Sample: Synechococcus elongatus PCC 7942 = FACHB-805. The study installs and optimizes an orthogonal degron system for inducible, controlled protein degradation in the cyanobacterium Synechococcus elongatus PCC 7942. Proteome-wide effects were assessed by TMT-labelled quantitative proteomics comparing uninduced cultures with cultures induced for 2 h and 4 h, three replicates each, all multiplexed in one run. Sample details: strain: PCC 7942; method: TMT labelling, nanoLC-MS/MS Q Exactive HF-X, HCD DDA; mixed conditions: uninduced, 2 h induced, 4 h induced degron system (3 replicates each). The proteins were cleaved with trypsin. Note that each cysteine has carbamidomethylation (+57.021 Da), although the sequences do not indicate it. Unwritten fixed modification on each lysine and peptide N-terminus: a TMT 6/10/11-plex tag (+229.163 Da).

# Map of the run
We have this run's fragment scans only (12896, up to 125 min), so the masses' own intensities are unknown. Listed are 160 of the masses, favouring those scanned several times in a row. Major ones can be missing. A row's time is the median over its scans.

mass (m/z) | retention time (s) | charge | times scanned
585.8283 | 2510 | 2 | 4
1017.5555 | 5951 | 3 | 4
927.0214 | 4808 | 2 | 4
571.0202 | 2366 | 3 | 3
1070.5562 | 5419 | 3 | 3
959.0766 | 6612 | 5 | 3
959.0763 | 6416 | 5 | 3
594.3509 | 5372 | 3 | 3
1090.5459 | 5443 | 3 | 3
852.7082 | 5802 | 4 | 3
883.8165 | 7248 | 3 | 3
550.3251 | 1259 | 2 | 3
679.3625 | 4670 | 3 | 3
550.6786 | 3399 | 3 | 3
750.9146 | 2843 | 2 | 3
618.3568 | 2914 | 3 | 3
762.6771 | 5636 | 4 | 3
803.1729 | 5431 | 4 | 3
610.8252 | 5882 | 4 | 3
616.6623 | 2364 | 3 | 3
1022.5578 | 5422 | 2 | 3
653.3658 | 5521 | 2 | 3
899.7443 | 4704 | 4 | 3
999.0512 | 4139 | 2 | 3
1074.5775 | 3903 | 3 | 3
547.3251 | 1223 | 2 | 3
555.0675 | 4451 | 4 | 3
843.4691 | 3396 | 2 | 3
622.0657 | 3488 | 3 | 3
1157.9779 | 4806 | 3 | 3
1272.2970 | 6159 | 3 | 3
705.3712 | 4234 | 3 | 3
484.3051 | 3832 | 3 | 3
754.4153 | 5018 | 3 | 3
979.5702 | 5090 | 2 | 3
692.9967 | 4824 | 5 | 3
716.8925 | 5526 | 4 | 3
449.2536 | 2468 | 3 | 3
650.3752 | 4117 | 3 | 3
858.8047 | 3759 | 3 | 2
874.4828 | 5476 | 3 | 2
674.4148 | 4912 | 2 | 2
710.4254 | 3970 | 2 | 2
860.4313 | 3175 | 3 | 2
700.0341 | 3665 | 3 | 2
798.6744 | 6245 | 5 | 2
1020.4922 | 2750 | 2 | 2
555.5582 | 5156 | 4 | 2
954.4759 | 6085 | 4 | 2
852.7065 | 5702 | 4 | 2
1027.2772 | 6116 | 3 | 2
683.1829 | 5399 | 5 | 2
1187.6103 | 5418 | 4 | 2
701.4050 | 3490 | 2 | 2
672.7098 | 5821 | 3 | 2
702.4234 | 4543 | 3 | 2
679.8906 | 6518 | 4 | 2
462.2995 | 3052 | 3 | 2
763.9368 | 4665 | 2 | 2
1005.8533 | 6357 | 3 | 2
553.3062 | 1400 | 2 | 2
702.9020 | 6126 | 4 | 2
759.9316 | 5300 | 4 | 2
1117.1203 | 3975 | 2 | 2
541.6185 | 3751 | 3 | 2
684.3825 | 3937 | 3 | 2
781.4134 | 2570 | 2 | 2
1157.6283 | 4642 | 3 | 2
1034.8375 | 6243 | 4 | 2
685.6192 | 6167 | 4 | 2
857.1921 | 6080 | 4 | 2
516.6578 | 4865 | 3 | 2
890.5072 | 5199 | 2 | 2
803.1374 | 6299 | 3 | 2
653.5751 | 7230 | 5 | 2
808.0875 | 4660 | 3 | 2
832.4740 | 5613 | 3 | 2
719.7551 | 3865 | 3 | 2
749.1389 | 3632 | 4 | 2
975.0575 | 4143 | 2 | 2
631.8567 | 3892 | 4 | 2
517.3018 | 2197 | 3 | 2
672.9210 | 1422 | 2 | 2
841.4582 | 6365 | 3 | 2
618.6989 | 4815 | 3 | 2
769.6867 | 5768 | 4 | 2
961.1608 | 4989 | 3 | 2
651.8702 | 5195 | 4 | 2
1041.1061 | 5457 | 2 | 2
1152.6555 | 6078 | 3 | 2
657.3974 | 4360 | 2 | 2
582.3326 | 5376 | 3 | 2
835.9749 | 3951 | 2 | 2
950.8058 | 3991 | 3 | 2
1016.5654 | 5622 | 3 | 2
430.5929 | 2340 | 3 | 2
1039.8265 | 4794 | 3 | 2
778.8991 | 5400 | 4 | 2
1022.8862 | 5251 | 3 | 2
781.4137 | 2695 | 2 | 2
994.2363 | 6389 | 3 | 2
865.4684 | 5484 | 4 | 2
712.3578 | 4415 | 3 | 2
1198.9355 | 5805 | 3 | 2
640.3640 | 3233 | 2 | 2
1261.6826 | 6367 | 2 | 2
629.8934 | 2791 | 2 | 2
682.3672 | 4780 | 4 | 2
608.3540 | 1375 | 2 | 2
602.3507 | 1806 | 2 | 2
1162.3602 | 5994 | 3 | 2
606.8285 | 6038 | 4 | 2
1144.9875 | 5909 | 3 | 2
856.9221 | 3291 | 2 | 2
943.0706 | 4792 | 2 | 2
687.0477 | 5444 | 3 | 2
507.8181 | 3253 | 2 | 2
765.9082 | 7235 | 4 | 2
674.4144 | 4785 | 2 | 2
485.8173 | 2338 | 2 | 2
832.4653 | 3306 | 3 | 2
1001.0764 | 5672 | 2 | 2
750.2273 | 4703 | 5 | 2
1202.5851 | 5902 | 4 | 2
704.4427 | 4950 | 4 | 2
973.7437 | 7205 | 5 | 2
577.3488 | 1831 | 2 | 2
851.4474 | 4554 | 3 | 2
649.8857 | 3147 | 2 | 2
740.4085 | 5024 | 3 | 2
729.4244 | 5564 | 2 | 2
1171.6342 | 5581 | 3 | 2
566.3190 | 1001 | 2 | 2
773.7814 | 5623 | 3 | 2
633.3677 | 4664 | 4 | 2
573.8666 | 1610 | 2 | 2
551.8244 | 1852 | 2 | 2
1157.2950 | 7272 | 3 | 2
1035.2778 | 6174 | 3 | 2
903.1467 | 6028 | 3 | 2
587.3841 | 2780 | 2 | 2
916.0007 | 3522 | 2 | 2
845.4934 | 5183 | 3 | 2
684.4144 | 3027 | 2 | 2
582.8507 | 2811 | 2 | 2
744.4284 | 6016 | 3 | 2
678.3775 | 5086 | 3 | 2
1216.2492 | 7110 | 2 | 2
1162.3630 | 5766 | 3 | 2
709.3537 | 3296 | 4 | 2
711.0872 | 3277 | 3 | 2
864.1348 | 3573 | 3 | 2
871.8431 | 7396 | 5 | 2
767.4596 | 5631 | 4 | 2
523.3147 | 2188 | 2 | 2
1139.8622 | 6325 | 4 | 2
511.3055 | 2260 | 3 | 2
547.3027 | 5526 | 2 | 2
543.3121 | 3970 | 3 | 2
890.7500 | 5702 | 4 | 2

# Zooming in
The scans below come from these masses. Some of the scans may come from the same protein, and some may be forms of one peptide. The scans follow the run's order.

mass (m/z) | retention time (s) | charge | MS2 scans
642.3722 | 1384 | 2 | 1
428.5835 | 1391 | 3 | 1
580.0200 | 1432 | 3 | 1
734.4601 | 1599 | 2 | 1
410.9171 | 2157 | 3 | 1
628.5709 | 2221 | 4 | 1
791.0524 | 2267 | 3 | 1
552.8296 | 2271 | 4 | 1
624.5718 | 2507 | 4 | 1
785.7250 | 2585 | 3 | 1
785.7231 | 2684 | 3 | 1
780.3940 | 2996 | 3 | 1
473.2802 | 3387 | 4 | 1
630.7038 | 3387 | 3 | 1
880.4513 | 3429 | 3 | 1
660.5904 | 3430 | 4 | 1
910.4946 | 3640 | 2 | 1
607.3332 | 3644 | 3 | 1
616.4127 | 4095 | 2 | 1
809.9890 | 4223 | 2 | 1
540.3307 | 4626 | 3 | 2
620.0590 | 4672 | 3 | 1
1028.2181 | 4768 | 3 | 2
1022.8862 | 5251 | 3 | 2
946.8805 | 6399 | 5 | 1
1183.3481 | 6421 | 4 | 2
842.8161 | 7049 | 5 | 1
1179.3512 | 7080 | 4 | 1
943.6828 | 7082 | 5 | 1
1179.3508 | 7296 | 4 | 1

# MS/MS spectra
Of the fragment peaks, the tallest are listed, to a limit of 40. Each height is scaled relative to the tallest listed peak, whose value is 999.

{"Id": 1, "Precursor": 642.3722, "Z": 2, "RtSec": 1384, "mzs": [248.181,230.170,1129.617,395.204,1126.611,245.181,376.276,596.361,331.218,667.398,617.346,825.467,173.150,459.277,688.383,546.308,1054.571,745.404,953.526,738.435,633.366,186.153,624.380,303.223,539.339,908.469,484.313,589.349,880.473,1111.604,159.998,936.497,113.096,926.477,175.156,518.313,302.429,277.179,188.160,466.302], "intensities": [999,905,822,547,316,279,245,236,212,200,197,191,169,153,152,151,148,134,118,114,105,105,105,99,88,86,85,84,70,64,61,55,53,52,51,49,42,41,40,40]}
Hits:
1. TQSAAGYK - secure
Source protein: Ribulose bisphosphate carboxylase large chain (cbbL, Q31NB3)
Assigned peaks:
* 376.28 = y1+
* 539.34 = y2+
* 596.36 = y3+
* 667.40 = y4+
* 738.44 = y5+
* 825.47 = y6+
* 953.53 = y7+
* 331.22 = b1+
* 459.28 = b2+
* 546.31 = b3+
* 617.35 = b4+
* 688.38 = b5+
* 745.40 = b6+
* 908.47 = b7+
* 936.50 = y7-NH3+
* 303.22 = a1+
* 518.31 = a3+
* 589.35 = a4+
* 880.47 = a7+
* 633.37 = prec-H2O++
* 230.17 = intact tag

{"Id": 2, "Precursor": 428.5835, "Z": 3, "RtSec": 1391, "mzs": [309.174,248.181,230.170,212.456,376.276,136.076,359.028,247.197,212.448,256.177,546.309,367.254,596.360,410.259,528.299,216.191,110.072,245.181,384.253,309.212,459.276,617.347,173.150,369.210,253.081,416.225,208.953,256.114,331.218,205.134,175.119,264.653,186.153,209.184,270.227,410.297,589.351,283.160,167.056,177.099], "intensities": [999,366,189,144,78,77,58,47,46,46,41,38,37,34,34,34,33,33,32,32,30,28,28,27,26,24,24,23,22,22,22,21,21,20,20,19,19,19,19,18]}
The same neutral mass as scan 1, in a different charge state and at about the same time. Shared peaks include scan 1's b1+, b2+, b3+, b4+, y1+ and y3+.
Hits:
1. TQSAAGYK - probable
Source protein: Ribulose bisphosphate carboxylase large chain (cbbL, Q31NB3)
Assigned peaks:
* 376.28 = y1+
* 596.36 = y3+
* 331.22 = b1+
* 459.28 = b2+
* 546.31 = b3+
* 617.35 = b4+
* 528.30 = b3-H2O+
* 589.35 = a4+
* 136.08 = immonium Y
* 230.17 = intact tag

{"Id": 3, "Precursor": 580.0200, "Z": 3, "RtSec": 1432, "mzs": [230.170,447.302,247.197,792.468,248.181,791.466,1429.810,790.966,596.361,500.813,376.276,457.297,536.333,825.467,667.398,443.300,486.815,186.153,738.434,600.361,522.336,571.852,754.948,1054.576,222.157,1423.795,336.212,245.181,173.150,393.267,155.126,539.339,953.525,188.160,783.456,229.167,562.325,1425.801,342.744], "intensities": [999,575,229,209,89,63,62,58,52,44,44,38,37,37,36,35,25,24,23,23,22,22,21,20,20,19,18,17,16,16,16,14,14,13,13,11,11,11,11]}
Relative to scan 1, this peptide measures about 454.31 Da heavier. Shared peaks include scan 1's y1+, y2+, y3+, y4+, y5+, y6+ and y7+.
Hits:
1. PKTQSAAGYK - probable
Source protein: Ribulose bisphosphate carboxylase large chain (cbbL, Q31NB3)
Assigned peaks:
* 376.28 = y1+
* 539.34 = y2+
* 596.36 = y3+
* 667.40 = y4+
* 738.43 = y5+
* 825.47 = y6+
* 953.53 = y7+
* 1054.58 = y8+
* 342.74 = b2++
* 393.27 = b3++
* 457.30 = b4++
* 500.81 = b5++
* 536.33 = b6++
* 571.85 = b7++
* 600.36 = b8++
* 230.17 = intact tag

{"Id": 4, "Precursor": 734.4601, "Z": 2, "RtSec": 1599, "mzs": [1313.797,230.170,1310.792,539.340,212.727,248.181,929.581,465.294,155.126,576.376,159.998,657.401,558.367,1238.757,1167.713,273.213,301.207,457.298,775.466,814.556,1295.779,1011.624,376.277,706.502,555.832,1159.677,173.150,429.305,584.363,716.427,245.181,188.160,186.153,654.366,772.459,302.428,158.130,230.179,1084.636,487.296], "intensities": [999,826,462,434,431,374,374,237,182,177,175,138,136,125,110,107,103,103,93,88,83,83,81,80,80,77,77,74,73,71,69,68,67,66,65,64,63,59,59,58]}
Hits:
1. AGVKDYK - secure
Source protein: Ribulose bisphosphate carboxylase large chain (cbbL, Q31NB3)
Assigned peaks:
* 376.28 = y1+
* 539.34 = y2+
* 654.37 = y3+
* 1011.62 = y4+
* 1167.71 = y6+
* 584.36 = y6++
* 301.21 = b1+
* 457.30 = b3+
* 814.56 = b4+
* 929.58 = b5+
* 465.29 = b5++
* 273.21 = a1+
* 429.31 = a3+
* 230.17 = intact tag

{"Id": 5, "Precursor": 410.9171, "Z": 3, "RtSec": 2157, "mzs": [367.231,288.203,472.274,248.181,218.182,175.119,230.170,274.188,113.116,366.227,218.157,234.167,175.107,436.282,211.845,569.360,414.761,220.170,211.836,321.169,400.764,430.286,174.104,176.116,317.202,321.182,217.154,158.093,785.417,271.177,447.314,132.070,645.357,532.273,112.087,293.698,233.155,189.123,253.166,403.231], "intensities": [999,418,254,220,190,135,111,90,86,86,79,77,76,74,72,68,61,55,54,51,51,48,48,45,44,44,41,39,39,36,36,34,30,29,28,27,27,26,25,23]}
Hits:
1. SLRLEDIR - secure
Source protein: Ribulose bisphosphate carboxylase large chain (cbbL, Q31NB3)
Assigned peaks:
* 175.12 = y1+
* 288.20 = y2+
* 403.23 = y3+
* 532.27 = y4+
* 645.36 = y5+
* 317.20 = b1+
* 430.29 = b2+
* 293.70 = b3++
* 414.76 = b5++
* 472.27 = b6++
* 158.09 = y1-NH3+
* 271.18 = y2-NH3+
* 569.36 = b3-NH3+
* 112.09 = immonium R-NH3
* 230.17 = intact tag

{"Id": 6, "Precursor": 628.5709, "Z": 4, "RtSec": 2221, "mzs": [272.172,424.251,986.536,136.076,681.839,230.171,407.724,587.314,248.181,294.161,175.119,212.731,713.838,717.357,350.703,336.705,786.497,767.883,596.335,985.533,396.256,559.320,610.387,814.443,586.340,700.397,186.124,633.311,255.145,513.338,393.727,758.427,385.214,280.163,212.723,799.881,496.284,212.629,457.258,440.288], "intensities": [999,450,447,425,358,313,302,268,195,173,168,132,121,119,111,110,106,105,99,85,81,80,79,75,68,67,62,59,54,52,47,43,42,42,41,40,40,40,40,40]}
Hits:
1. GHYLNVTAPTCEEM(+15.99)MKR - uncertain
2. GHYLNVTAPTCEEMM(+15.99)KR - outside chance
Localization is not certain.
Source protein: Ribulose bisphosphate carboxylase large chain (cbbL, Q31NB3)
Assigned peaks under the best match:
* 175.12 = y1+
* 713.84 = y9++
* 799.88 = y11++
* 424.25 = b2+
* 212.63 = b2++
* 587.31 = b3+
* 294.16 = b3++
* 700.40 = b4+
* 350.70 = b4++
* 814.44 = b5+
* 407.72 = b5++
* 457.26 = b6++
* 681.84 = y9-CH4SO++
* 767.88 = y11-CH4SO++
* 396.26 = a2+
* 559.32 = a3+
* 136.08 = immonium Y
* 230.17 = intact tag

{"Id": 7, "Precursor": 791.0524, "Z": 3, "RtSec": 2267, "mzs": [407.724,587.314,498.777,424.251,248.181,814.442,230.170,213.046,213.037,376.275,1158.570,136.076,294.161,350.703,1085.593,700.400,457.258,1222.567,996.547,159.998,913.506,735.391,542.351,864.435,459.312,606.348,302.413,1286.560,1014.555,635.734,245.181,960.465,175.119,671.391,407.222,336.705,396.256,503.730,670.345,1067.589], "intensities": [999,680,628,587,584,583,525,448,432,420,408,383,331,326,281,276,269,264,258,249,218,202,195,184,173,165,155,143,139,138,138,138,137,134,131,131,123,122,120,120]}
Hits:
1. GHYLNVTAPTCEEM(+15.99)M(+15.99)K - secure
Source protein: Ribulose bisphosphate carboxylase large chain (cbbL, Q31NB3)
Assigned peaks:
* 376.28 = y1+
* 670.35 = y3+
* 1286.56 = y8+
* 424.25 = b2+
* 587.31 = b3+
* 294.16 = b3++
* 700.40 = b4+
* 350.70 = b4++
* 814.44 = b5+
* 407.72 = b5++
* 913.51 = b6+
* 457.26 = b6++
* 1014.56 = b7+
* 1085.59 = b8+
* 459.31 = y2-CH4SO+
* 606.35 = y3-CH4SO+
* 735.39 = y4-CH4SO+
* 864.44 = y5-CH4SO+
* 1222.57 = y8-CH4SO+
* 996.55 = b7-H2O+
* 498.78 = b7-H2O++
* 1067.59 = b8-H2O+
* 396.26 = a2+
* 136.08 = immonium Y
* 230.17 = intact tag

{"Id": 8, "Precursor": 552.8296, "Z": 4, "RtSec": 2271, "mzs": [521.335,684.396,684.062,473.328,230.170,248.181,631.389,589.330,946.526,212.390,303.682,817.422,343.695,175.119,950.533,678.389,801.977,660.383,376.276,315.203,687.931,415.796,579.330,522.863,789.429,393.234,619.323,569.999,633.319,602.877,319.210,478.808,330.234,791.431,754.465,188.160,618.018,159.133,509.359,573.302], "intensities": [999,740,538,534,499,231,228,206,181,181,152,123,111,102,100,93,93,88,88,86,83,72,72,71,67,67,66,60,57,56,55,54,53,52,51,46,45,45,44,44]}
Hits:
1. YGRPMLGCTIKPK - secure
Source protein: Ribulose bisphosphate carboxylase large chain (cbbL, Q31NB3)
Assigned peaks:
* 376.28 = y1+
* 473.33 = y2+
* 415.80 = y3++
* 522.86 = y5++
* 602.88 = y6++
* 631.39 = y7++
* 687.93 = y8++
* 801.98 = y10++
* 393.23 = b1+
* 303.68 = b3++
* 633.32 = b9++
* 579.33 = b11+++
* 589.33 = b3-NH3+
* 343.70 = b4-NH3++
* 817.42 = b5-NH3+
* 230.17 = intact tag

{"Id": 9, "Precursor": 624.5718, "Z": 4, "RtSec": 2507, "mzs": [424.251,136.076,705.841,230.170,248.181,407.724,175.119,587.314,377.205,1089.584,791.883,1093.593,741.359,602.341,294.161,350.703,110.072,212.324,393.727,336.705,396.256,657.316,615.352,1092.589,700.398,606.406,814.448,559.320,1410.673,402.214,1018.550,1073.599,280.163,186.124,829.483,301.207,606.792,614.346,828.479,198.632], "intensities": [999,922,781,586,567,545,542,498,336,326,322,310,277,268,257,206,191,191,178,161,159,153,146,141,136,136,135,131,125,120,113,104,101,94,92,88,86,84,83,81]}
Relative to scan 7, the neutral mass is about 124.12 Da heavier. Shared peaks include scan 7's b2+, b3+, b3++, b4+, b4++, b5+ and b5++. Shifted by that mass: scan 7's y8+ to 1410.67 (y9+ here).
Hits:
1. GHYLNVTAPTCEEMMKR - secure
Source protein: Ribulose bisphosphate carboxylase large chain (cbbL, Q31NB3)
Assigned peaks:
* 175.12 = y1+
* 606.79 = y7++
* 657.32 = y8++
* 1410.67 = y9+
* 705.84 = y9++
* 741.36 = y10++
* 791.88 = y11++
* 424.25 = b2+
* 587.31 = b3+
* 294.16 = b3++
* 700.40 = b4+
* 350.70 = b4++
* 814.45 = b5+
* 407.72 = b5++
* 396.26 = a2+
* 559.32 = a3+
* 110.07 = immonium H
* 136.08 = immonium Y
* 230.17 = intact tag

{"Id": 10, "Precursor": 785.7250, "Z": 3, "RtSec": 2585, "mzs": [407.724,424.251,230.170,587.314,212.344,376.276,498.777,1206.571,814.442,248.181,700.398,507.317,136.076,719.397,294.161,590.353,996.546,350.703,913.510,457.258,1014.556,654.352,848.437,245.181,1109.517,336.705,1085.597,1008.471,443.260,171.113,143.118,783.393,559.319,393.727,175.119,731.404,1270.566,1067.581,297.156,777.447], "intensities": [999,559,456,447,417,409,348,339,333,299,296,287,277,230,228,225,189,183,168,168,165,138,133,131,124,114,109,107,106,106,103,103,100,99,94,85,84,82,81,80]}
Against scan 7, this peptide measures about 15.98 Da lighter. The peaks in common include scan 7's b4++, b5+, b5++, b6+, b6++, b7+, b8+ and y1+. Moved by the same mass: that scan's y3+ to 654.35, y8+ to 1270.57.
Hits:
1. GHYLNVTAPTCEEM(+15.99)MK - probable
Source protein: Ribulose bisphosphate carboxylase large chain (cbbL, Q31NB3)
Assigned peaks:
* 376.28 = y1+
* 507.32 = y2+
* 654.35 = y3+
* 783.39 = y4+
* 1270.57 = y8+
* 424.25 = b2+
* 587.31 = b3+
* 294.16 = b3++
* 700.40 = b4+
* 350.70 = b4++
* 814.44 = b5+
* 407.72 = b5++
* 913.51 = b6+
* 457.26 = b6++
* 1014.56 = b7+
* 1085.60 = b8+
* 590.35 = y3-CH4SO+
* 719.40 = y4-CH4SO+
* 848.44 = y5-CH4SO+
* 1008.47 = y6-CH4SO+
* 1109.52 = y7-CH4SO+
* 1206.57 = y8-CH4SO+
* 996.55 = b7-H2O+
* 498.78 = b7-H2O++
* 1067.58 = b8-H2O+
* 559.32 = a3+
* 136.08 = immonium Y
* 230.17 = intact tag

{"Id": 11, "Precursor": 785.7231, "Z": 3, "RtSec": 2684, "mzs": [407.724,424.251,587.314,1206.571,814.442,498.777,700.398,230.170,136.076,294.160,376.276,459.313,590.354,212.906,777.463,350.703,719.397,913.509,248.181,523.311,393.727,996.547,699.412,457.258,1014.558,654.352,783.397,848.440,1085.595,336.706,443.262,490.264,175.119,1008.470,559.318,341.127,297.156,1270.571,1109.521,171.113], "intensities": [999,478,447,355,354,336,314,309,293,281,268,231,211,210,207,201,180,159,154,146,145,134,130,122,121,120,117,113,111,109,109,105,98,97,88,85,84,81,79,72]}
Same precursor as scan 10, but 2 min later. A modification may sit on another residue here, which would move the fragments between the two sites. The peaks in common include that scan's b6+, b6++, b7+, b8+, y1+, y3+, y4+ and y8+.
Hits:
1. GHYLNVTAPTCEEMM(+15.99)K - probable
Source protein: Ribulose bisphosphate carboxylase large chain (cbbL, Q31NB3)
Assigned peaks:
* 376.28 = y1+
* 523.31 = y2+
* 654.35 = y3+
* 783.40 = y4+
* 1270.57 = y8+
* 424.25 = b2+
* 587.31 = b3+
* 294.16 = b3++
* 700.40 = b4+
* 350.70 = b4++
* 814.44 = b5+
* 407.72 = b5++
* 913.51 = b6+
* 457.26 = b6++
* 1014.56 = b7+
* 1085.60 = b8+
* 459.31 = y2-CH4SO+
* 590.35 = y3-CH4SO+
* 719.40 = y4-CH4SO+
* 848.44 = y5-CH4SO+
* 1008.47 = y6-CH4SO+
* 1109.52 = y7-CH4SO+
* 1206.57 = y8-CH4SO+
* 996.55 = b7-H2O+
* 498.78 = b7-H2O++
* 559.32 = a3+
* 490.26 = int. YLNV
* 136.08 = immonium Y
* 230.17 = intact tag

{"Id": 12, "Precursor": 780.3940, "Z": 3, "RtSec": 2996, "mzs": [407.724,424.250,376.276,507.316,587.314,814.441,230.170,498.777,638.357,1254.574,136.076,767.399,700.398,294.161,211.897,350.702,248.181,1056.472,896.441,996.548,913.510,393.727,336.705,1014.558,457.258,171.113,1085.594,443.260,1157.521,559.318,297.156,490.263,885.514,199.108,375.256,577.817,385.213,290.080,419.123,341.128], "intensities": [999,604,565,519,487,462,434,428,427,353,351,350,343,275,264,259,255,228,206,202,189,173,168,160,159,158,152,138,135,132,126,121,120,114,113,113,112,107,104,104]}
Compared with scan 11, this peptide measures about 15.99 Da lighter. The peaks in common include scan 11's b4++, b5+, b5++, b6+, b6++, b7+, b8+ and y1+. Moved by the same mass: that scan's y2+ to 507.32, y3+ to 638.36, y4+ to 767.40, y8+ to 1254.57.
Hits:
1. GHYLNVTAPTCEEMMK - secure
Source protein: Ribulose bisphosphate carboxylase large chain (cbbL, Q31NB3)
Assigned peaks:
* 376.28 = y1+
* 507.32 = y2+
* 638.36 = y3+
* 767.40 = y4+
* 896.44 = y5+
* 1056.47 = y6+
* 1157.52 = y7+
* 1254.57 = y8+
* 424.25 = b2+
* 587.31 = b3+
* 294.16 = b3++
* 700.40 = b4+
* 350.70 = b4++
* 814.44 = b5+
* 407.72 = b5++
* 913.51 = b6+
* 457.26 = b6++
* 1014.56 = b7+
* 1085.59 = b8+
* 996.55 = b7-H2O+
* 498.78 = b7-H2O++
* 559.32 = a3+
* 885.51 = a6+
* 171.11 = int. PT-CO
* 199.11 = int. PT
* 290.08 = int. CE
* 419.12 = int. CEE
* 490.26 = int. YLNV
* 136.08 = immonium Y
* 230.17 = intact tag

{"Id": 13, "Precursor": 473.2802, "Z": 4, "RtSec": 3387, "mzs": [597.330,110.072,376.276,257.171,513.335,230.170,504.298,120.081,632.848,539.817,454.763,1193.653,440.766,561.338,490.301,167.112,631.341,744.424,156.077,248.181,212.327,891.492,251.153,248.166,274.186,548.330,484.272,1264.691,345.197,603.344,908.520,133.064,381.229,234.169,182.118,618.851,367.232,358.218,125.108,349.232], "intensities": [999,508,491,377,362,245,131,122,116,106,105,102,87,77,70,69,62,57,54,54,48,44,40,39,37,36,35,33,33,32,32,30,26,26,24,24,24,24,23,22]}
Hits:
1. DRFLFVADAIHK - secure
Source protein: Ribulose bisphosphate carboxylase large chain (cbbL, Q31NB3)
Assigned peaks:
* 376.28 = y1+
* 513.34 = y2+
* 257.17 = y2++
* 349.23 = y4++
* 345.20 = b1+
* 251.15 = b2++
* 381.23 = b4++
* 908.52 = b5+
* 454.76 = b5++
* 504.30 = b6++
* 539.82 = b7++
* 1193.65 = b8+
* 597.33 = b8++
* 1264.69 = b9+
* 632.85 = b9++
* 484.27 = b2-NH3+
* 631.34 = b3-NH3+
* 744.42 = b4-NH3+
* 891.49 = b5-NH3+
* 110.07 = immonium H
* 120.08 = immonium F
* 230.17 = intact tag

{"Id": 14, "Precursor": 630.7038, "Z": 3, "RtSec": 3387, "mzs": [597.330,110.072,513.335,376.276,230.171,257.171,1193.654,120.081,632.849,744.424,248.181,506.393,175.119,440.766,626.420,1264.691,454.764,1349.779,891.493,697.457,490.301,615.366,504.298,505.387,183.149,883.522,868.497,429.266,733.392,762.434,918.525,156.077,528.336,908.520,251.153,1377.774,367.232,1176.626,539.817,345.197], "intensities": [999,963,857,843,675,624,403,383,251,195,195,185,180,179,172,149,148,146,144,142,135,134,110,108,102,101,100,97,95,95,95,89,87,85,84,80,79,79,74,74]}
Same neutral mass as scan 13, at another charge and at about the same time. Shared peaks include that scan's b7++, b8+, b8++, b9+, b9++, y1+, y2+ and y2++.
Hits:
1. DRFLFVADAIHK - secure
Source protein: Ribulose bisphosphate carboxylase large chain (cbbL, Q31NB3)
Assigned peaks:
* 376.28 = y1+
* 513.34 = y2+
* 257.17 = y2++
* 626.42 = y3+
* 697.46 = y4+
* 883.52 = y6+
* 345.20 = b1+
* 251.15 = b2++
* 908.52 = b5+
* 454.76 = b5++
* 504.30 = b6++
* 539.82 = b7++
* 1193.65 = b8+
* 597.33 = b8++
* 1264.69 = b9+
* 632.85 = b9++
* 1377.77 = b10+
* 744.42 = b4-NH3+
* 891.49 = b5-NH3+
* 1176.63 = b8-NH3+
* 1349.78 = a10+
* 110.07 = immonium H
* 120.08 = immonium F
* 230.17 = intact tag

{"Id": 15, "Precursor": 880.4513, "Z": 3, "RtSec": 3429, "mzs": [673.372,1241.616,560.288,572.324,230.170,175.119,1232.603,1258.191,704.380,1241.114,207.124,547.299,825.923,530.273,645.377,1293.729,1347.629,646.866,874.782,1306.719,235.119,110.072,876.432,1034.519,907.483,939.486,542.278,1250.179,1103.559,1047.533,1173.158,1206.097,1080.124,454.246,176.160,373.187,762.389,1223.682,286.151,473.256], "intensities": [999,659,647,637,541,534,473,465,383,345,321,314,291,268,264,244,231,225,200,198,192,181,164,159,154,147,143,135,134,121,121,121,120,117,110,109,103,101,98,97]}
Hits:
1. GGLDFTKDDENINSQPFQR - secure
Source protein: Ribulose bisphosphate carboxylase large chain (cbbL, Q31NB3)
Assigned peaks:
* 175.12 = y1+
* 547.30 = y4+
* 762.39 = y6+
* 876.43 = y7+
* 1103.56 = y9+
* 1232.60 = y10+
* 1347.63 = y11+
* 1034.52 = y15++
* 572.32 = b4+
* 646.87 = b8++
* 704.38 = b9++
* 825.92 = b11++
* 939.49 = b13++
* 286.15 = y2-NH3+
* 530.27 = y4-NH3+
* 373.19 = y6-NH3++
* 874.78 = prec-NH3+++
* 230.17 = intact tag

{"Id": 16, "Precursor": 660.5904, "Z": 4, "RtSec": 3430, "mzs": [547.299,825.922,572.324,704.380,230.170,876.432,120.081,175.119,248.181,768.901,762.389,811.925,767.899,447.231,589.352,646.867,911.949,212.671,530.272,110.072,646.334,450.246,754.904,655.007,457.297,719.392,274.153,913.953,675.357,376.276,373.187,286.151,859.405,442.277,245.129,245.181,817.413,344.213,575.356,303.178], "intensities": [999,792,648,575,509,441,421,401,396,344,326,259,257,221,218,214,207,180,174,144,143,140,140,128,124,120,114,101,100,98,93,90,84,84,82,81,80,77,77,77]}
The same neutral mass as scan 15, at another charge and at about the same time. The peaks in common include scan 15's b4+, b8++, b9++, b11++, y1+, y4+, y6+ and y7+.
Hits:
1. GGLDFTKDDENINSQPFQR - secure
Source protein: Ribulose bisphosphate carboxylase large chain (cbbL, Q31NB3)
Assigned peaks:
* 175.12 = y1+
* 303.18 = y2+
* 450.25 = y3+
* 547.30 = y4+
* 274.15 = y4++
* 675.36 = y5+
* 762.39 = y6+
* 876.43 = y7+
* 344.21 = b2+
* 457.30 = b3+
* 572.32 = b4+
* 719.39 = b5+
* 589.35 = b7++
* 646.87 = b8++
* 704.38 = b9++
* 768.90 = b10++
* 825.92 = b11++
* 286.15 = y2-NH3+
* 530.27 = y4-NH3+
* 373.19 = y6-NH3++
* 859.41 = y7-NH3+
* 817.41 = b11-NH3++
* 245.13 = int. PF
* 120.08 = immonium F
* 230.17 = intact tag

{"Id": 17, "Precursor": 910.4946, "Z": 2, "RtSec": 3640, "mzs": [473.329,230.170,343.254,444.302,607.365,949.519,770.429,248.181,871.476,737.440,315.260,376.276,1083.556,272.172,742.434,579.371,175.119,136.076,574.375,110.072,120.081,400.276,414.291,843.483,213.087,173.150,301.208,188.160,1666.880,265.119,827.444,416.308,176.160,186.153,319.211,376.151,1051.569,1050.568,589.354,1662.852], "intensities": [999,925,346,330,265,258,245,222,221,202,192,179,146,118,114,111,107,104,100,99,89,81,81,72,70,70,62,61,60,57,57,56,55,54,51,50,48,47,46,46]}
Hits:
1. LTYYTPDYTPK - secure
Source protein: Ribulose bisphosphate carboxylase large chain (cbbL, Q31NB3)
Assigned peaks:
* 376.28 = y1+
* 473.33 = y2+
* 574.38 = y3+
* 737.44 = y4+
* 949.52 = y6+
* 1050.57 = y7+
* 343.25 = b1+
* 444.30 = b2+
* 607.37 = b3+
* 770.43 = b4+
* 871.48 = b5+
* 1083.56 = b7+
* 589.35 = b3-H2O+
* 315.26 = a1+
* 416.31 = a2+
* 579.37 = a3+
* 742.43 = a4+
* 843.48 = a5+
* 213.09 = int. PD
* 265.12 = int. TY
* 376.15 = int. PDY
* 136.08 = immonium Y
* 230.17 = intact tag
* 1051.57 = y7+ isotope

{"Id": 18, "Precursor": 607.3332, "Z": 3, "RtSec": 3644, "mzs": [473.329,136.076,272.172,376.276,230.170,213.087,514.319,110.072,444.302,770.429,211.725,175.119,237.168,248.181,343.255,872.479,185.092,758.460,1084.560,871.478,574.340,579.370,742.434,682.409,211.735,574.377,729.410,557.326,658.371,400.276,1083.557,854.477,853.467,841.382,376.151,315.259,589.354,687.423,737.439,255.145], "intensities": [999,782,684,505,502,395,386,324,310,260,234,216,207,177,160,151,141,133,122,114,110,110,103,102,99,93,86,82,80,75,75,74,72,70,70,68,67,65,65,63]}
Same neutral mass as scan 17, at another charge and at about the same time. Shared peaks include that scan's b2+, b4+, b5+, b7+, y1+, y2+, y3+ and y4+.
Hits:
1. LTYYTPDYTPK - secure
Source protein: Ribulose bisphosphate carboxylase large chain (cbbL, Q31NB3)
Assigned peaks:
* 376.28 = y1+
* 473.33 = y2+
* 237.17 = y2++
* 574.38 = y3+
* 737.44 = y4+
* 343.26 = b1+
* 444.30 = b2+
* 770.43 = b4+
* 871.48 = b5+
* 1083.56 = b7+
* 589.35 = b3-H2O+
* 853.47 = b5-H2O+
* 315.26 = a1+
* 579.37 = a3+
* 742.43 = a4+
* 185.09 = int. PD-CO
* 213.09 = int. PD
* 376.15 = int. PDY
* 136.08 = immonium Y
* 230.17 = intact tag
* 854.48 = b5-H2O+ isotope

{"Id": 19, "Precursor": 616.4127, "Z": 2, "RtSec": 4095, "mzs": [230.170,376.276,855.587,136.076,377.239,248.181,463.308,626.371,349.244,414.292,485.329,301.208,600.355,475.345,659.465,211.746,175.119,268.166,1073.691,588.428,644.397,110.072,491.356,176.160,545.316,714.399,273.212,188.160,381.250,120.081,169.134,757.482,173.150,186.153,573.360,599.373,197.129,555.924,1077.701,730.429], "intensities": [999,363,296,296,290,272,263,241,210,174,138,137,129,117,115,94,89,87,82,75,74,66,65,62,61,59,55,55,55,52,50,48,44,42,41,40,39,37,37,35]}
Hits:
1. FPVALVK - secure
Source protein: Ribulose bisphosphate carboxylase large chain (cbbL, Q31NB3)
Assigned peaks:
* 376.28 = y1+
* 475.35 = y2+
* 588.43 = y3+
* 659.47 = y4+
* 855.59 = y6+
* 377.24 = b1+
* 573.36 = b3+
* 644.40 = b4+
* 757.48 = b5+
* 349.24 = a1+
* 268.17 = int. PVA
* 381.25 = int. PVAL
* 120.08 = immonium F
* 230.17 = intact tag

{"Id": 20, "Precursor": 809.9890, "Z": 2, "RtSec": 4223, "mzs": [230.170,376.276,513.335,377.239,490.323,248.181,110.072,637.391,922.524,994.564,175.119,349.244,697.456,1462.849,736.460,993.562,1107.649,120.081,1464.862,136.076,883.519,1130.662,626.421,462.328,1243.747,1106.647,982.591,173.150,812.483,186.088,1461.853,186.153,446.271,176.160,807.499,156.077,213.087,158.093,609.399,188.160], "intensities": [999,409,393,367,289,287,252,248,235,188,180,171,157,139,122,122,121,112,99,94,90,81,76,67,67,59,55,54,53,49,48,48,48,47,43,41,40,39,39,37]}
Compared with scan 14, this peptide measures about 271.13 Da lighter. Shared peaks include scan 14's y1+, y2+, y3+, y4+ and y6+. Shifted by that mass: scan 14's b5+ to 637.39 (b3+ here), b8+ to 922.52 (b6+ here), b9+ to 993.56 (b7+ here), b10+ to 1106.65 (b8+ here).
Hits:
1. FLFVADAIHK - secure
Source protein: Ribulose bisphosphate carboxylase large chain (cbbL, Q31NB3)
Assigned peaks:
* 376.28 = y1+
* 513.34 = y2+
* 626.42 = y3+
* 697.46 = y4+
* 812.48 = y5+
* 883.52 = y6+
* 982.59 = y7+
* 377.24 = b1+
* 490.32 = b2+
* 637.39 = b3+
* 736.46 = b4+
* 807.50 = b5+
* 922.52 = b6+
* 993.56 = b7+
* 1106.65 = b8+
* 349.24 = a1+
* 462.33 = a2+
* 609.40 = a3+
* 110.07 = immonium H
* 120.08 = immonium F
* 230.17 = intact tag

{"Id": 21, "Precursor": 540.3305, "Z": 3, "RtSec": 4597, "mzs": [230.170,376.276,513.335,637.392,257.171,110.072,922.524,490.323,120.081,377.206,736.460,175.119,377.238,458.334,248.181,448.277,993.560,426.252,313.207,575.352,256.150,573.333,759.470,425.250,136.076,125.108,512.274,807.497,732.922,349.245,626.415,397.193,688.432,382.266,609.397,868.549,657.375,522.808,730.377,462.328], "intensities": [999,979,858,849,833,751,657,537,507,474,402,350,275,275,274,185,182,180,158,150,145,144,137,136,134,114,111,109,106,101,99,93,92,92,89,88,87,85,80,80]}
The same neutral mass as scan 20, in a different charge state, but 6 min later. Recurring here: that scan's b3+, b4+, b5+, b6+, b7+, y1+, y2+ and y3+.
Hits:
1. FLFVADAIHK - secure
Source protein: Ribulose bisphosphate carboxylase large chain (cbbL, Q31NB3)
Assigned peaks:
* 376.28 = y1+
* 513.34 = y2+
* 257.17 = y2++
* 626.42 = y3+
* 377.24 = b1+
* 490.32 = b2+
* 637.39 = b3+
* 736.46 = b4+
* 807.50 = b5+
* 922.52 = b6+
* 993.56 = b7+
* 349.25 = a1+
* 462.33 = a2+
* 609.40 = a3+
* 110.07 = immonium H
* 120.08 = immonium F
* 230.17 = intact tag

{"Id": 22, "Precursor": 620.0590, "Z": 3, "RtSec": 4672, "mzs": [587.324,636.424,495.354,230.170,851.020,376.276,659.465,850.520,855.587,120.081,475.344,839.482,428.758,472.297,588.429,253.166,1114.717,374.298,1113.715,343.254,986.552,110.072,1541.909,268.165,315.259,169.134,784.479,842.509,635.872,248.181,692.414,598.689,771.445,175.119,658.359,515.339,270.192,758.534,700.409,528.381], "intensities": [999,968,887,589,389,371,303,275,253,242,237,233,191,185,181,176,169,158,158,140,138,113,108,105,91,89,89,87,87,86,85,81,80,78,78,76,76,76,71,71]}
Compared with scan 19, the neutral mass is about 626.34 Da heavier. The peaks in common include scan 19's y1+, y2+, y3+, y4+ and y6+.
Hits:
1. LEDIRFPVALVK - secure
Source protein: Ribulose bisphosphate carboxylase large chain (cbbL, Q31NB3)
Assigned peaks:
* 376.28 = y1+
* 475.34 = y2+
* 588.43 = y3+
* 659.47 = y4+
* 758.53 = y5+
* 855.59 = y6+
* 636.42 = y9++
* 343.25 = b1+
* 472.30 = b2+
* 587.32 = b3+
* 700.41 = b4+
* 428.76 = b5++
* 635.87 = b9++
* 692.41 = b10++
* 839.48 = b5-NH3+
* 986.55 = b6-NH3+
* 315.26 = a1+
* 268.17 = int. PVA
* 270.19 = int. IR
* 120.08 = immonium F
* 230.17 = intact tag

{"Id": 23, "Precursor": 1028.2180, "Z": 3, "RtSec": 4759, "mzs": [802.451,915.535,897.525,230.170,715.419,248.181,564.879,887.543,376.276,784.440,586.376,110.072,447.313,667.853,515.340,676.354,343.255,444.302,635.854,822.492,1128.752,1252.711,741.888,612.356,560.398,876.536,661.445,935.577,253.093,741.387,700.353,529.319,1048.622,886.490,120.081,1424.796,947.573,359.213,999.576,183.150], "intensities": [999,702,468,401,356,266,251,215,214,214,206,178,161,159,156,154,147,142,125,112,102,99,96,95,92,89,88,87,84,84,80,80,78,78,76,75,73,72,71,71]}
Hits:
1. ELGM(+15.99)PIIM(+15.99)HDFLTAGFTANTTLAK - secure
Source protein: Ribulose bisphosphate carboxylase large chain (cbbL, Q31NB3)
Assigned peaks:
* 376.28 = y1+
* 447.31 = y2+
* 560.40 = y3+
* 661.45 = y4+
* 876.54 = y6+
* 947.57 = y7+
* 1048.62 = y8+
* 1252.71 = y10+
* 1424.80 = y12+
* 359.21 = b1+
* 529.32 = b3+
* 676.35 = b4+
* 886.49 = b6+
* 999.58 = b7+
* 612.36 = b4-CH4SO+
* 822.49 = b6-CH4SO+
* 935.58 = b7-CH4SO+
* 444.30 = a2+
* 110.07 = immonium H
* 120.08 = immonium F
* 230.17 = intact tag

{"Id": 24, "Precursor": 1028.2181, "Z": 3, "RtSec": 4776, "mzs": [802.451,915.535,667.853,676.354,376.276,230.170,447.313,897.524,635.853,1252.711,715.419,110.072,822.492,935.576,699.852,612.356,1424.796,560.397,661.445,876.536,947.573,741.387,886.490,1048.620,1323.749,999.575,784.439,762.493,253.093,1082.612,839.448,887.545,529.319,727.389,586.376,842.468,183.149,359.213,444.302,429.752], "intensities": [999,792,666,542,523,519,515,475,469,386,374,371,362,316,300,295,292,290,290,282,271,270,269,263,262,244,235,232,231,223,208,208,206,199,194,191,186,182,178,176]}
The same precursor as scan 23 and at about the same time. Recurring here: scan 23's y2+, y3+, y4+, y6+, y7+, y8+, y10+ and y12+.
Hits:
1. ELGM(+15.99)PIIM(+15.99)HDFLTAGFTANTTLAK - secure
Source protein: Ribulose bisphosphate carboxylase large chain (cbbL, Q31NB3)
Assigned peaks:
* 376.28 = y1+
* 447.31 = y2+
* 560.40 = y3+
* 661.45 = y4+
* 762.49 = y5+
* 876.54 = y6+
* 947.57 = y7+
* 1048.62 = y8+
* 1252.71 = y10+
* 1323.75 = y11+
* 1424.80 = y12+
* 359.21 = b1+
* 529.32 = b3+
* 676.35 = b4+
* 886.49 = b6+
* 999.58 = b7+
* 699.85 = b10++
* 612.36 = b4-CH4SO+
* 822.49 = b6-CH4SO+
* 935.58 = b7-CH4SO+
* 1082.61 = b8-CH4SO+
* 444.30 = a2+
* 253.09 = int. HD
* 110.07 = immonium H
* 230.17 = intact tag

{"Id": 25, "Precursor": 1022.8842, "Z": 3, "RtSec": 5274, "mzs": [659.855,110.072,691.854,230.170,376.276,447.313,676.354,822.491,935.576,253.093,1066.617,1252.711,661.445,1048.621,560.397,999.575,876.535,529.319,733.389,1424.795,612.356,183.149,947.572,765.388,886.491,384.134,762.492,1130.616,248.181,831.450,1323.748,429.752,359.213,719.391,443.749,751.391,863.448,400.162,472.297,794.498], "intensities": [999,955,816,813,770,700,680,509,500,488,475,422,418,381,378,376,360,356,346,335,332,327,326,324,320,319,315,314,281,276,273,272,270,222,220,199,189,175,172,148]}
Relative to scan 23, the neutral mass is about 16.00 Da lighter. The peaks in common include scan 23's y2+, y3+, y4+, y6+, y7+, y8+, y10+ and y12+.
Hits:
1. ELGM(+15.99)PIIMHDFLTAGFTANTTLAK - secure
Source protein: Ribulose bisphosphate carboxylase large chain (cbbL, Q31NB3)
Assigned peaks:
* 376.28 = y1+
* 447.31 = y2+
* 560.40 = y3+
* 661.45 = y4+
* 762.49 = y5+
* 876.54 = y6+
* 947.57 = y7+
* 1048.62 = y8+
* 1252.71 = y10+
* 1323.75 = y11+
* 1424.80 = y12+
* 359.21 = b1+
* 472.30 = b2+
* 529.32 = b3+
* 676.35 = b4+
* 886.49 = b6+
* 999.58 = b7+
* 1130.62 = b8+
* 691.85 = b10++
* 765.39 = b11++
* 612.36 = b4-CH4SO+
* 822.49 = b6-CH4SO+
* 935.58 = b7-CH4SO+
* 1066.62 = b8-CH4SO+
* 863.45 = b13-H2O++
* 253.09 = int. HD
* 384.13 = int. MHD
* 400.16 = int. HDF
* 110.07 = immonium H
* 230.17 = intact tag

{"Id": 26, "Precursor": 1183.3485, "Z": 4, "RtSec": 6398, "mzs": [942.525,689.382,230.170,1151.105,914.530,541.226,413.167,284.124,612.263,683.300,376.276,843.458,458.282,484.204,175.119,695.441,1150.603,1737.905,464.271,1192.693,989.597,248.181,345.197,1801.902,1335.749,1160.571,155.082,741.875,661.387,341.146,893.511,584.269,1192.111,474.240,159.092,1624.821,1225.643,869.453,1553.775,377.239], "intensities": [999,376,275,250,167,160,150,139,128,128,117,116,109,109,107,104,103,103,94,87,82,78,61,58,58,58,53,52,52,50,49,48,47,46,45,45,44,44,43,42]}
Hits:
1. FSPQPGVPADEAGAAIAAESSTGTWTTVWTDLLTDM(+15.99)DRYK - probable
Source protein: Ribulose bisphosphate carboxylase large chain (cbbL, Q31NB3)
Assigned peaks:
* 376.28 = y1+
* 695.44 = y3+
* 1801.90 = y12+
* 377.24 = b1+
* 464.27 = b2+
* 689.38 = b4+
* 843.46 = b6+
* 942.53 = b7+
* 1225.64 = b10+
* 1553.78 = b14+
* 1624.82 = b15+
* 1737.91 = b16+
* 893.51 = y5-CH4SO+
* 1335.75 = y9-CH4SO+
* 661.39 = a4+
* 914.53 = a7+
* 155.08 = int. PG
* 284.12 = int. PAD
* 413.17 = int. PADE
* 484.20 = int. PADEA
* 541.23 = int. PADEAG
* 159.09 = immonium W
* 230.17 = intact tag

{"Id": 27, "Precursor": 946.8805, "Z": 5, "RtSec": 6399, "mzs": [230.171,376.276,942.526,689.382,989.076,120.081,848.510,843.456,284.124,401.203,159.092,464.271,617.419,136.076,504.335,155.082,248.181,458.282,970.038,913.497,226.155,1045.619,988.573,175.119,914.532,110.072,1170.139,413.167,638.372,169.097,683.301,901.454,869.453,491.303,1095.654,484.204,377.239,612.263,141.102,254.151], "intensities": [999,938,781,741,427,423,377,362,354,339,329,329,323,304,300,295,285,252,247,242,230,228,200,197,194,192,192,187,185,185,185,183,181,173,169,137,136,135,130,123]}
The same neutral mass as scan 26, at another charge and at about the same time. Recurring here: that scan's b1+, b2+, b4+, b6+, b7+ and y1+.
Hits:
1. FSPQPGVPADEAGAAIAAESSTGTWTTVWTDLLTDM(+15.99)DRYK - uncertain
Source protein: Ribulose bisphosphate carboxylase large chain (cbbL, Q31NB3), if the peptide is right
Assigned peaks:
* 376.28 = y1+
* 901.45 = y12++
* 377.24 = b1+
* 464.27 = b2+
* 689.38 = b4+
* 843.46 = b6+
* 942.53 = b7+
* 869.45 = y12-CH4SO++
* 914.53 = a7+
* 254.15 = int. PGV
* 284.12 = int. PAD
* 413.17 = int. PADE
* 484.20 = int. PADEA
* 120.08 = immonium F
* 136.08 = immonium Y
* 159.09 = immonium W
* 230.17 = intact tag

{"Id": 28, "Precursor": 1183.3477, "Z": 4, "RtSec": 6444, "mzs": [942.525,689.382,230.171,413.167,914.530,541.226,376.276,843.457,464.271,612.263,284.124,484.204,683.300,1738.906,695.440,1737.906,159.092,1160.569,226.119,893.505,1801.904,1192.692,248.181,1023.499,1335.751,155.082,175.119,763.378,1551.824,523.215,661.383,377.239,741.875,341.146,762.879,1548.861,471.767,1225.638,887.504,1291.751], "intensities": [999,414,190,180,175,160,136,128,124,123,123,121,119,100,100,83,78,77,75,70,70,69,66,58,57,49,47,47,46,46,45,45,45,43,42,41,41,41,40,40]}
The same precursor as scan 26. The peaks in common include scan 26's b4+, b6+, b7+, b10+, b16+, y1+, y3+ and y12+.
Hits:
1. FSPQPGVPADEAGAAIAAESSTGTWTTVWTDLLTDM(+15.99)DRYK - probable
Source protein: Ribulose bisphosphate carboxylase large chain (cbbL, Q31NB3)
Assigned peaks:
* 376.28 = y1+
* 695.44 = y3+
* 1801.90 = y12+
* 377.24 = b1+
* 464.27 = b2+
* 689.38 = b4+
* 843.46 = b6+
* 942.53 = b7+
* 1225.64 = b10+
* 1737.91 = b16+
* 893.51 = y5-CH4SO+
* 1335.75 = y9-CH4SO+
* 1551.82 = y11-CH4SO+
* 661.38 = a4+
* 914.53 = a7+
* 155.08 = int. PG
* 226.12 = int. PQ
* 284.12 = int. PAD
* 413.17 = int. PADE
* 484.20 = int. PADEA
* 541.23 = int. PADEAG
* 159.09 = immonium W
* 230.17 = intact tag
* 1738.91 = b16+ isotope

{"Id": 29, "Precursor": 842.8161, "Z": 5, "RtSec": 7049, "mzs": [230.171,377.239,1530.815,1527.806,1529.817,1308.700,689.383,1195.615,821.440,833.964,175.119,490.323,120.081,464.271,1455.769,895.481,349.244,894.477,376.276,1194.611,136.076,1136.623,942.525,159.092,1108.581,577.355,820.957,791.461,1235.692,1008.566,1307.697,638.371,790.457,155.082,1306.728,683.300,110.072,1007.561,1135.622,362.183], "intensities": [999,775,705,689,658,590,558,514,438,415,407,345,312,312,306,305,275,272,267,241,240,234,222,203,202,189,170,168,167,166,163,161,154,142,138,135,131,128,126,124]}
Against scan 28, the neutral mass is about 520.32 Da lighter. Shared peaks include scan 28's b1+, b2+, b4+ and b7+. Shifted by that mass: scan 28's y3+ to 175.12 (y1+ here).
Hits:
1. FSPQPGVPADEAGAAIAAESSTGTWTTVWTDLLTDM(+15.99)DR - uncertain
Source protein: Ribulose bisphosphate carboxylase large chain (cbbL, Q31NB3), if the peptide is right
Assigned peaks:
* 175.12 = y1+
* 377.24 = b1+
* 464.27 = b2+
* 689.38 = b4+
* 942.53 = b7+
* 349.24 = a1+
* 120.08 = immonium F
* 159.09 = immonium W
* 230.17 = intact tag

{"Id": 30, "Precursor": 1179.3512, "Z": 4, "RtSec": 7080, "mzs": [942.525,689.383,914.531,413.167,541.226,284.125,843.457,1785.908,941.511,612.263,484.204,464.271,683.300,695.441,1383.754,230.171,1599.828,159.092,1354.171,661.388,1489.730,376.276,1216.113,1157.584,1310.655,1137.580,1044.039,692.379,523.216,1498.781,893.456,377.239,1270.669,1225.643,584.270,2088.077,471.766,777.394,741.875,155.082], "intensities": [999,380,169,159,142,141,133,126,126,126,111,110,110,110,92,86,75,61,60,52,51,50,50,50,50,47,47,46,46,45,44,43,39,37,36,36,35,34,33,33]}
Against scan 28, this peptide measures about 15.99 Da lighter. Shared peaks include scan 28's b1+, b2+, b4+, b6+, b7+, b10+, y1+ and y3+. Shifted by that mass: that scan's y12+ to 1785.91.
Hits:
1. FSPQPGVPADEAGAAIAAESSTGTWTTVWTDLLTDMDRYK - probable
Source protein: Ribulose bisphosphate carboxylase large chain (cbbL, Q31NB3)
Assigned peaks:
* 376.28 = y1+
* 695.44 = y3+
* 941.51 = y5+
* 1157.58 = y7+
* 1270.67 = y8+
* 1383.75 = y9+
* 692.38 = y9++
* 1498.78 = y10+
* 1599.83 = y11+
* 1785.91 = y12+
* 893.46 = y12++
* 1044.04 = y15++
* 1216.11 = y18++
* 377.24 = b1+
* 464.27 = b2+
* 689.38 = b4+
* 843.46 = b6+
* 942.53 = b7+
* 1225.64 = b10+
* 661.39 = a4+
* 914.53 = a7+
* 155.08 = int. PG
* 284.13 = int. PAD
* 413.17 = int. PADE
* 484.20 = int. PADEA
* 541.23 = int. PADEAG
* 159.09 = immonium W
* 230.17 = intact tag

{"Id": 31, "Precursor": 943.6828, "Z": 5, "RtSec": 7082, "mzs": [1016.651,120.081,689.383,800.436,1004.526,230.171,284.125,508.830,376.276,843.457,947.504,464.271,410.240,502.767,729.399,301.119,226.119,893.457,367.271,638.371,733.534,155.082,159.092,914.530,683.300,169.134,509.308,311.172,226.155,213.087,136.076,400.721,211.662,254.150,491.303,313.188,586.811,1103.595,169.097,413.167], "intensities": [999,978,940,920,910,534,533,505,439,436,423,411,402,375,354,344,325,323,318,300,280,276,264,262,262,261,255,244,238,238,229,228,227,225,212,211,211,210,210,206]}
Same neutral mass as scan 30, in a different charge state and at about the same time. The peaks in common include scan 30's b2+, b4+, b6+, y1+ and y12++.
Hits:
1. FSPQPGVPADEAGAAIAAESSTGTWTTVWTDLLTDMDRYK - uncertain
Source protein: Ribulose bisphosphate carboxylase large chain (cbbL, Q31NB3), if the peptide is right
Assigned peaks:
* 376.28 = y1+
* 893.46 = y12++
* 464.27 = b2+
* 689.38 = b4+
* 843.46 = b6+
* 254.15 = int. PGV
* 284.13 = int. PAD
* 313.19 = int. GAAI
* 413.17 = int. PADE
* 120.08 = immonium F
* 136.08 = immonium Y
* 159.09 = immonium W
* 230.17 = intact tag

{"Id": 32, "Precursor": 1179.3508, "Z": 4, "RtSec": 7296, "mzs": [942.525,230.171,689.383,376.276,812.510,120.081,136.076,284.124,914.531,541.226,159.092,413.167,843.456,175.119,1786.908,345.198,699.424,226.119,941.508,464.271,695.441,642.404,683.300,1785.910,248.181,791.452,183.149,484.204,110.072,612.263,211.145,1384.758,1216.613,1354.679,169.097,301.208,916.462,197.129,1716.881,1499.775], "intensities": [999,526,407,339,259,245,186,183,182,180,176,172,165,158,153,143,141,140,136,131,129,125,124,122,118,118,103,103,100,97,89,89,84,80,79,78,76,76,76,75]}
Same precursor as scan 30, but 4 min later. Recurring here: that scan's b2+, b4+, b6+, b7+, y1+, y3+, y5+ and y12+.
Hits:
1. FSPQPGVPADEAGAAIAAESSTGTWTTVWTDLLTDMDRYK - uncertain
Source protein: Ribulose bisphosphate carboxylase large chain (cbbL, Q31NB3), if the peptide is right
Assigned peaks:
* 376.28 = y1+
* 695.44 = y3+
* 941.51 = y5+
* 1785.91 = y12+
* 464.27 = b2+
* 689.38 = b4+
* 843.46 = b6+
* 942.53 = b7+
* 1354.68 = b11+
* 914.53 = a7+
* 169.10 = int. PA
* 197.13 = int. VP
* 226.12 = int. PQ
* 284.12 = int. PAD
* 413.17 = int. PADE
* 484.20 = int. PADEA
* 541.23 = int. PADEAG
* 120.08 = immonium F
* 136.08 = immonium Y
* 159.09 = immonium W
* 230.17 = intact tag
* 1786.91 = y12+ isotope

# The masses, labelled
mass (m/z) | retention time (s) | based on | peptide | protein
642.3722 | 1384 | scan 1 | TQSAAGYK | cbbL
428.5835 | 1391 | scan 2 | TQSAAGYK | cbbL
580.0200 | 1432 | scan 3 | PKTQSAAGYK | cbbL
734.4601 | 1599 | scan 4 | AGVKDYK | cbbL
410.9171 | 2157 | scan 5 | SLRLEDIR | cbbL
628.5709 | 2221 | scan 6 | GHYLNVTAPTCEEM(+15.99)MKR (site uncertain) | cbbL
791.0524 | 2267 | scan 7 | GHYLNVTAPTCEEM(+15.99)M(+15.99)K | cbbL
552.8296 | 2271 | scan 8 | YGRPMLGCTIKPK | cbbL
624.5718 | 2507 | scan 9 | GHYLNVTAPTCEEMMKR | cbbL
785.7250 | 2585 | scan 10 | GHYLNVTAPTCEEM(+15.99)MK | cbbL
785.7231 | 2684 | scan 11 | GHYLNVTAPTCEEMM(+15.99)K | cbbL
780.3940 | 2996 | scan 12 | GHYLNVTAPTCEEMMK | cbbL
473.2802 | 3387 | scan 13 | DRFLFVADAIHK | cbbL
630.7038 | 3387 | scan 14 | DRFLFVADAIHK | cbbL
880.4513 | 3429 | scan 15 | GGLDFTKDDENINSQPFQR | cbbL
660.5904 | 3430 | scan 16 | GGLDFTKDDENINSQPFQR | cbbL
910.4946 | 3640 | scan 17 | LTYYTPDYTPK | cbbL
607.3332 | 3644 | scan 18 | LTYYTPDYTPK | cbbL
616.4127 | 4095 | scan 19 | FPVALVK | cbbL
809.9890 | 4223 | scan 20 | FLFVADAIHK | cbbL
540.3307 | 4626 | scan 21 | FLFVADAIHK | cbbL
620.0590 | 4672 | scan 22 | LEDIRFPVALVK | cbbL
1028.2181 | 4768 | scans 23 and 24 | ELGM(+15.99)PIIM(+15.99)HDFLTAGFTANTTLAK | cbbL
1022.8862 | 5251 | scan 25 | ELGM(+15.99)PIIMHDFLTAGFTANTTLAK | cbbL
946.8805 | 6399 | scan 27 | FSPQPGVPADEAGAAIAAESSTGTWTTVWTDLLTDM(+15.99)DRYK (uncertain) | cbbL, if the peptide is right
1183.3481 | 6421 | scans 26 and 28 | FSPQPGVPADEAGAAIAAESSTGTWTTVWTDLLTDM(+15.99)DRYK | cbbL
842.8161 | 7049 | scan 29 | FSPQPGVPADEAGAAIAAESSTGTWTTVWTDLLTDM(+15.99)DR (uncertain) | cbbL, if the peptide is right
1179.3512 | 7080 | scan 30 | FSPQPGVPADEAGAAIAAESSTGTWTTVWTDLLTDMDRYK | cbbL
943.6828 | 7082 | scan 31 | FSPQPGVPADEAGAAIAAESSTGTWTTVWTDLLTDMDRYK (uncertain) | cbbL, if the peptide is right
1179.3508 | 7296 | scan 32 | FSPQPGVPADEAGAAIAAESSTGTWTTVWTDLLTDMDRYK (uncertain) | cbbL, if the peptide is right

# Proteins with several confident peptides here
- Scans 1, 2, 3, 4, 5, 6, 7, 8, 9, 10, 11, 12, 13, 14, 15, 16, 17, 18, 19, 20, 21, 22, 23, 24, 25, 26, 28 and 30: 15 peptides of Ribulose bisphosphate carboxylase large chain (cbbL, Q31NB3). These scans cover residues 2-29, 39-78, 129-143, 162-174, 192-210, 213-224, 234-250 and 256-279 of its 472 residues. Scans 27, 29, 31 and 32 may belong here too.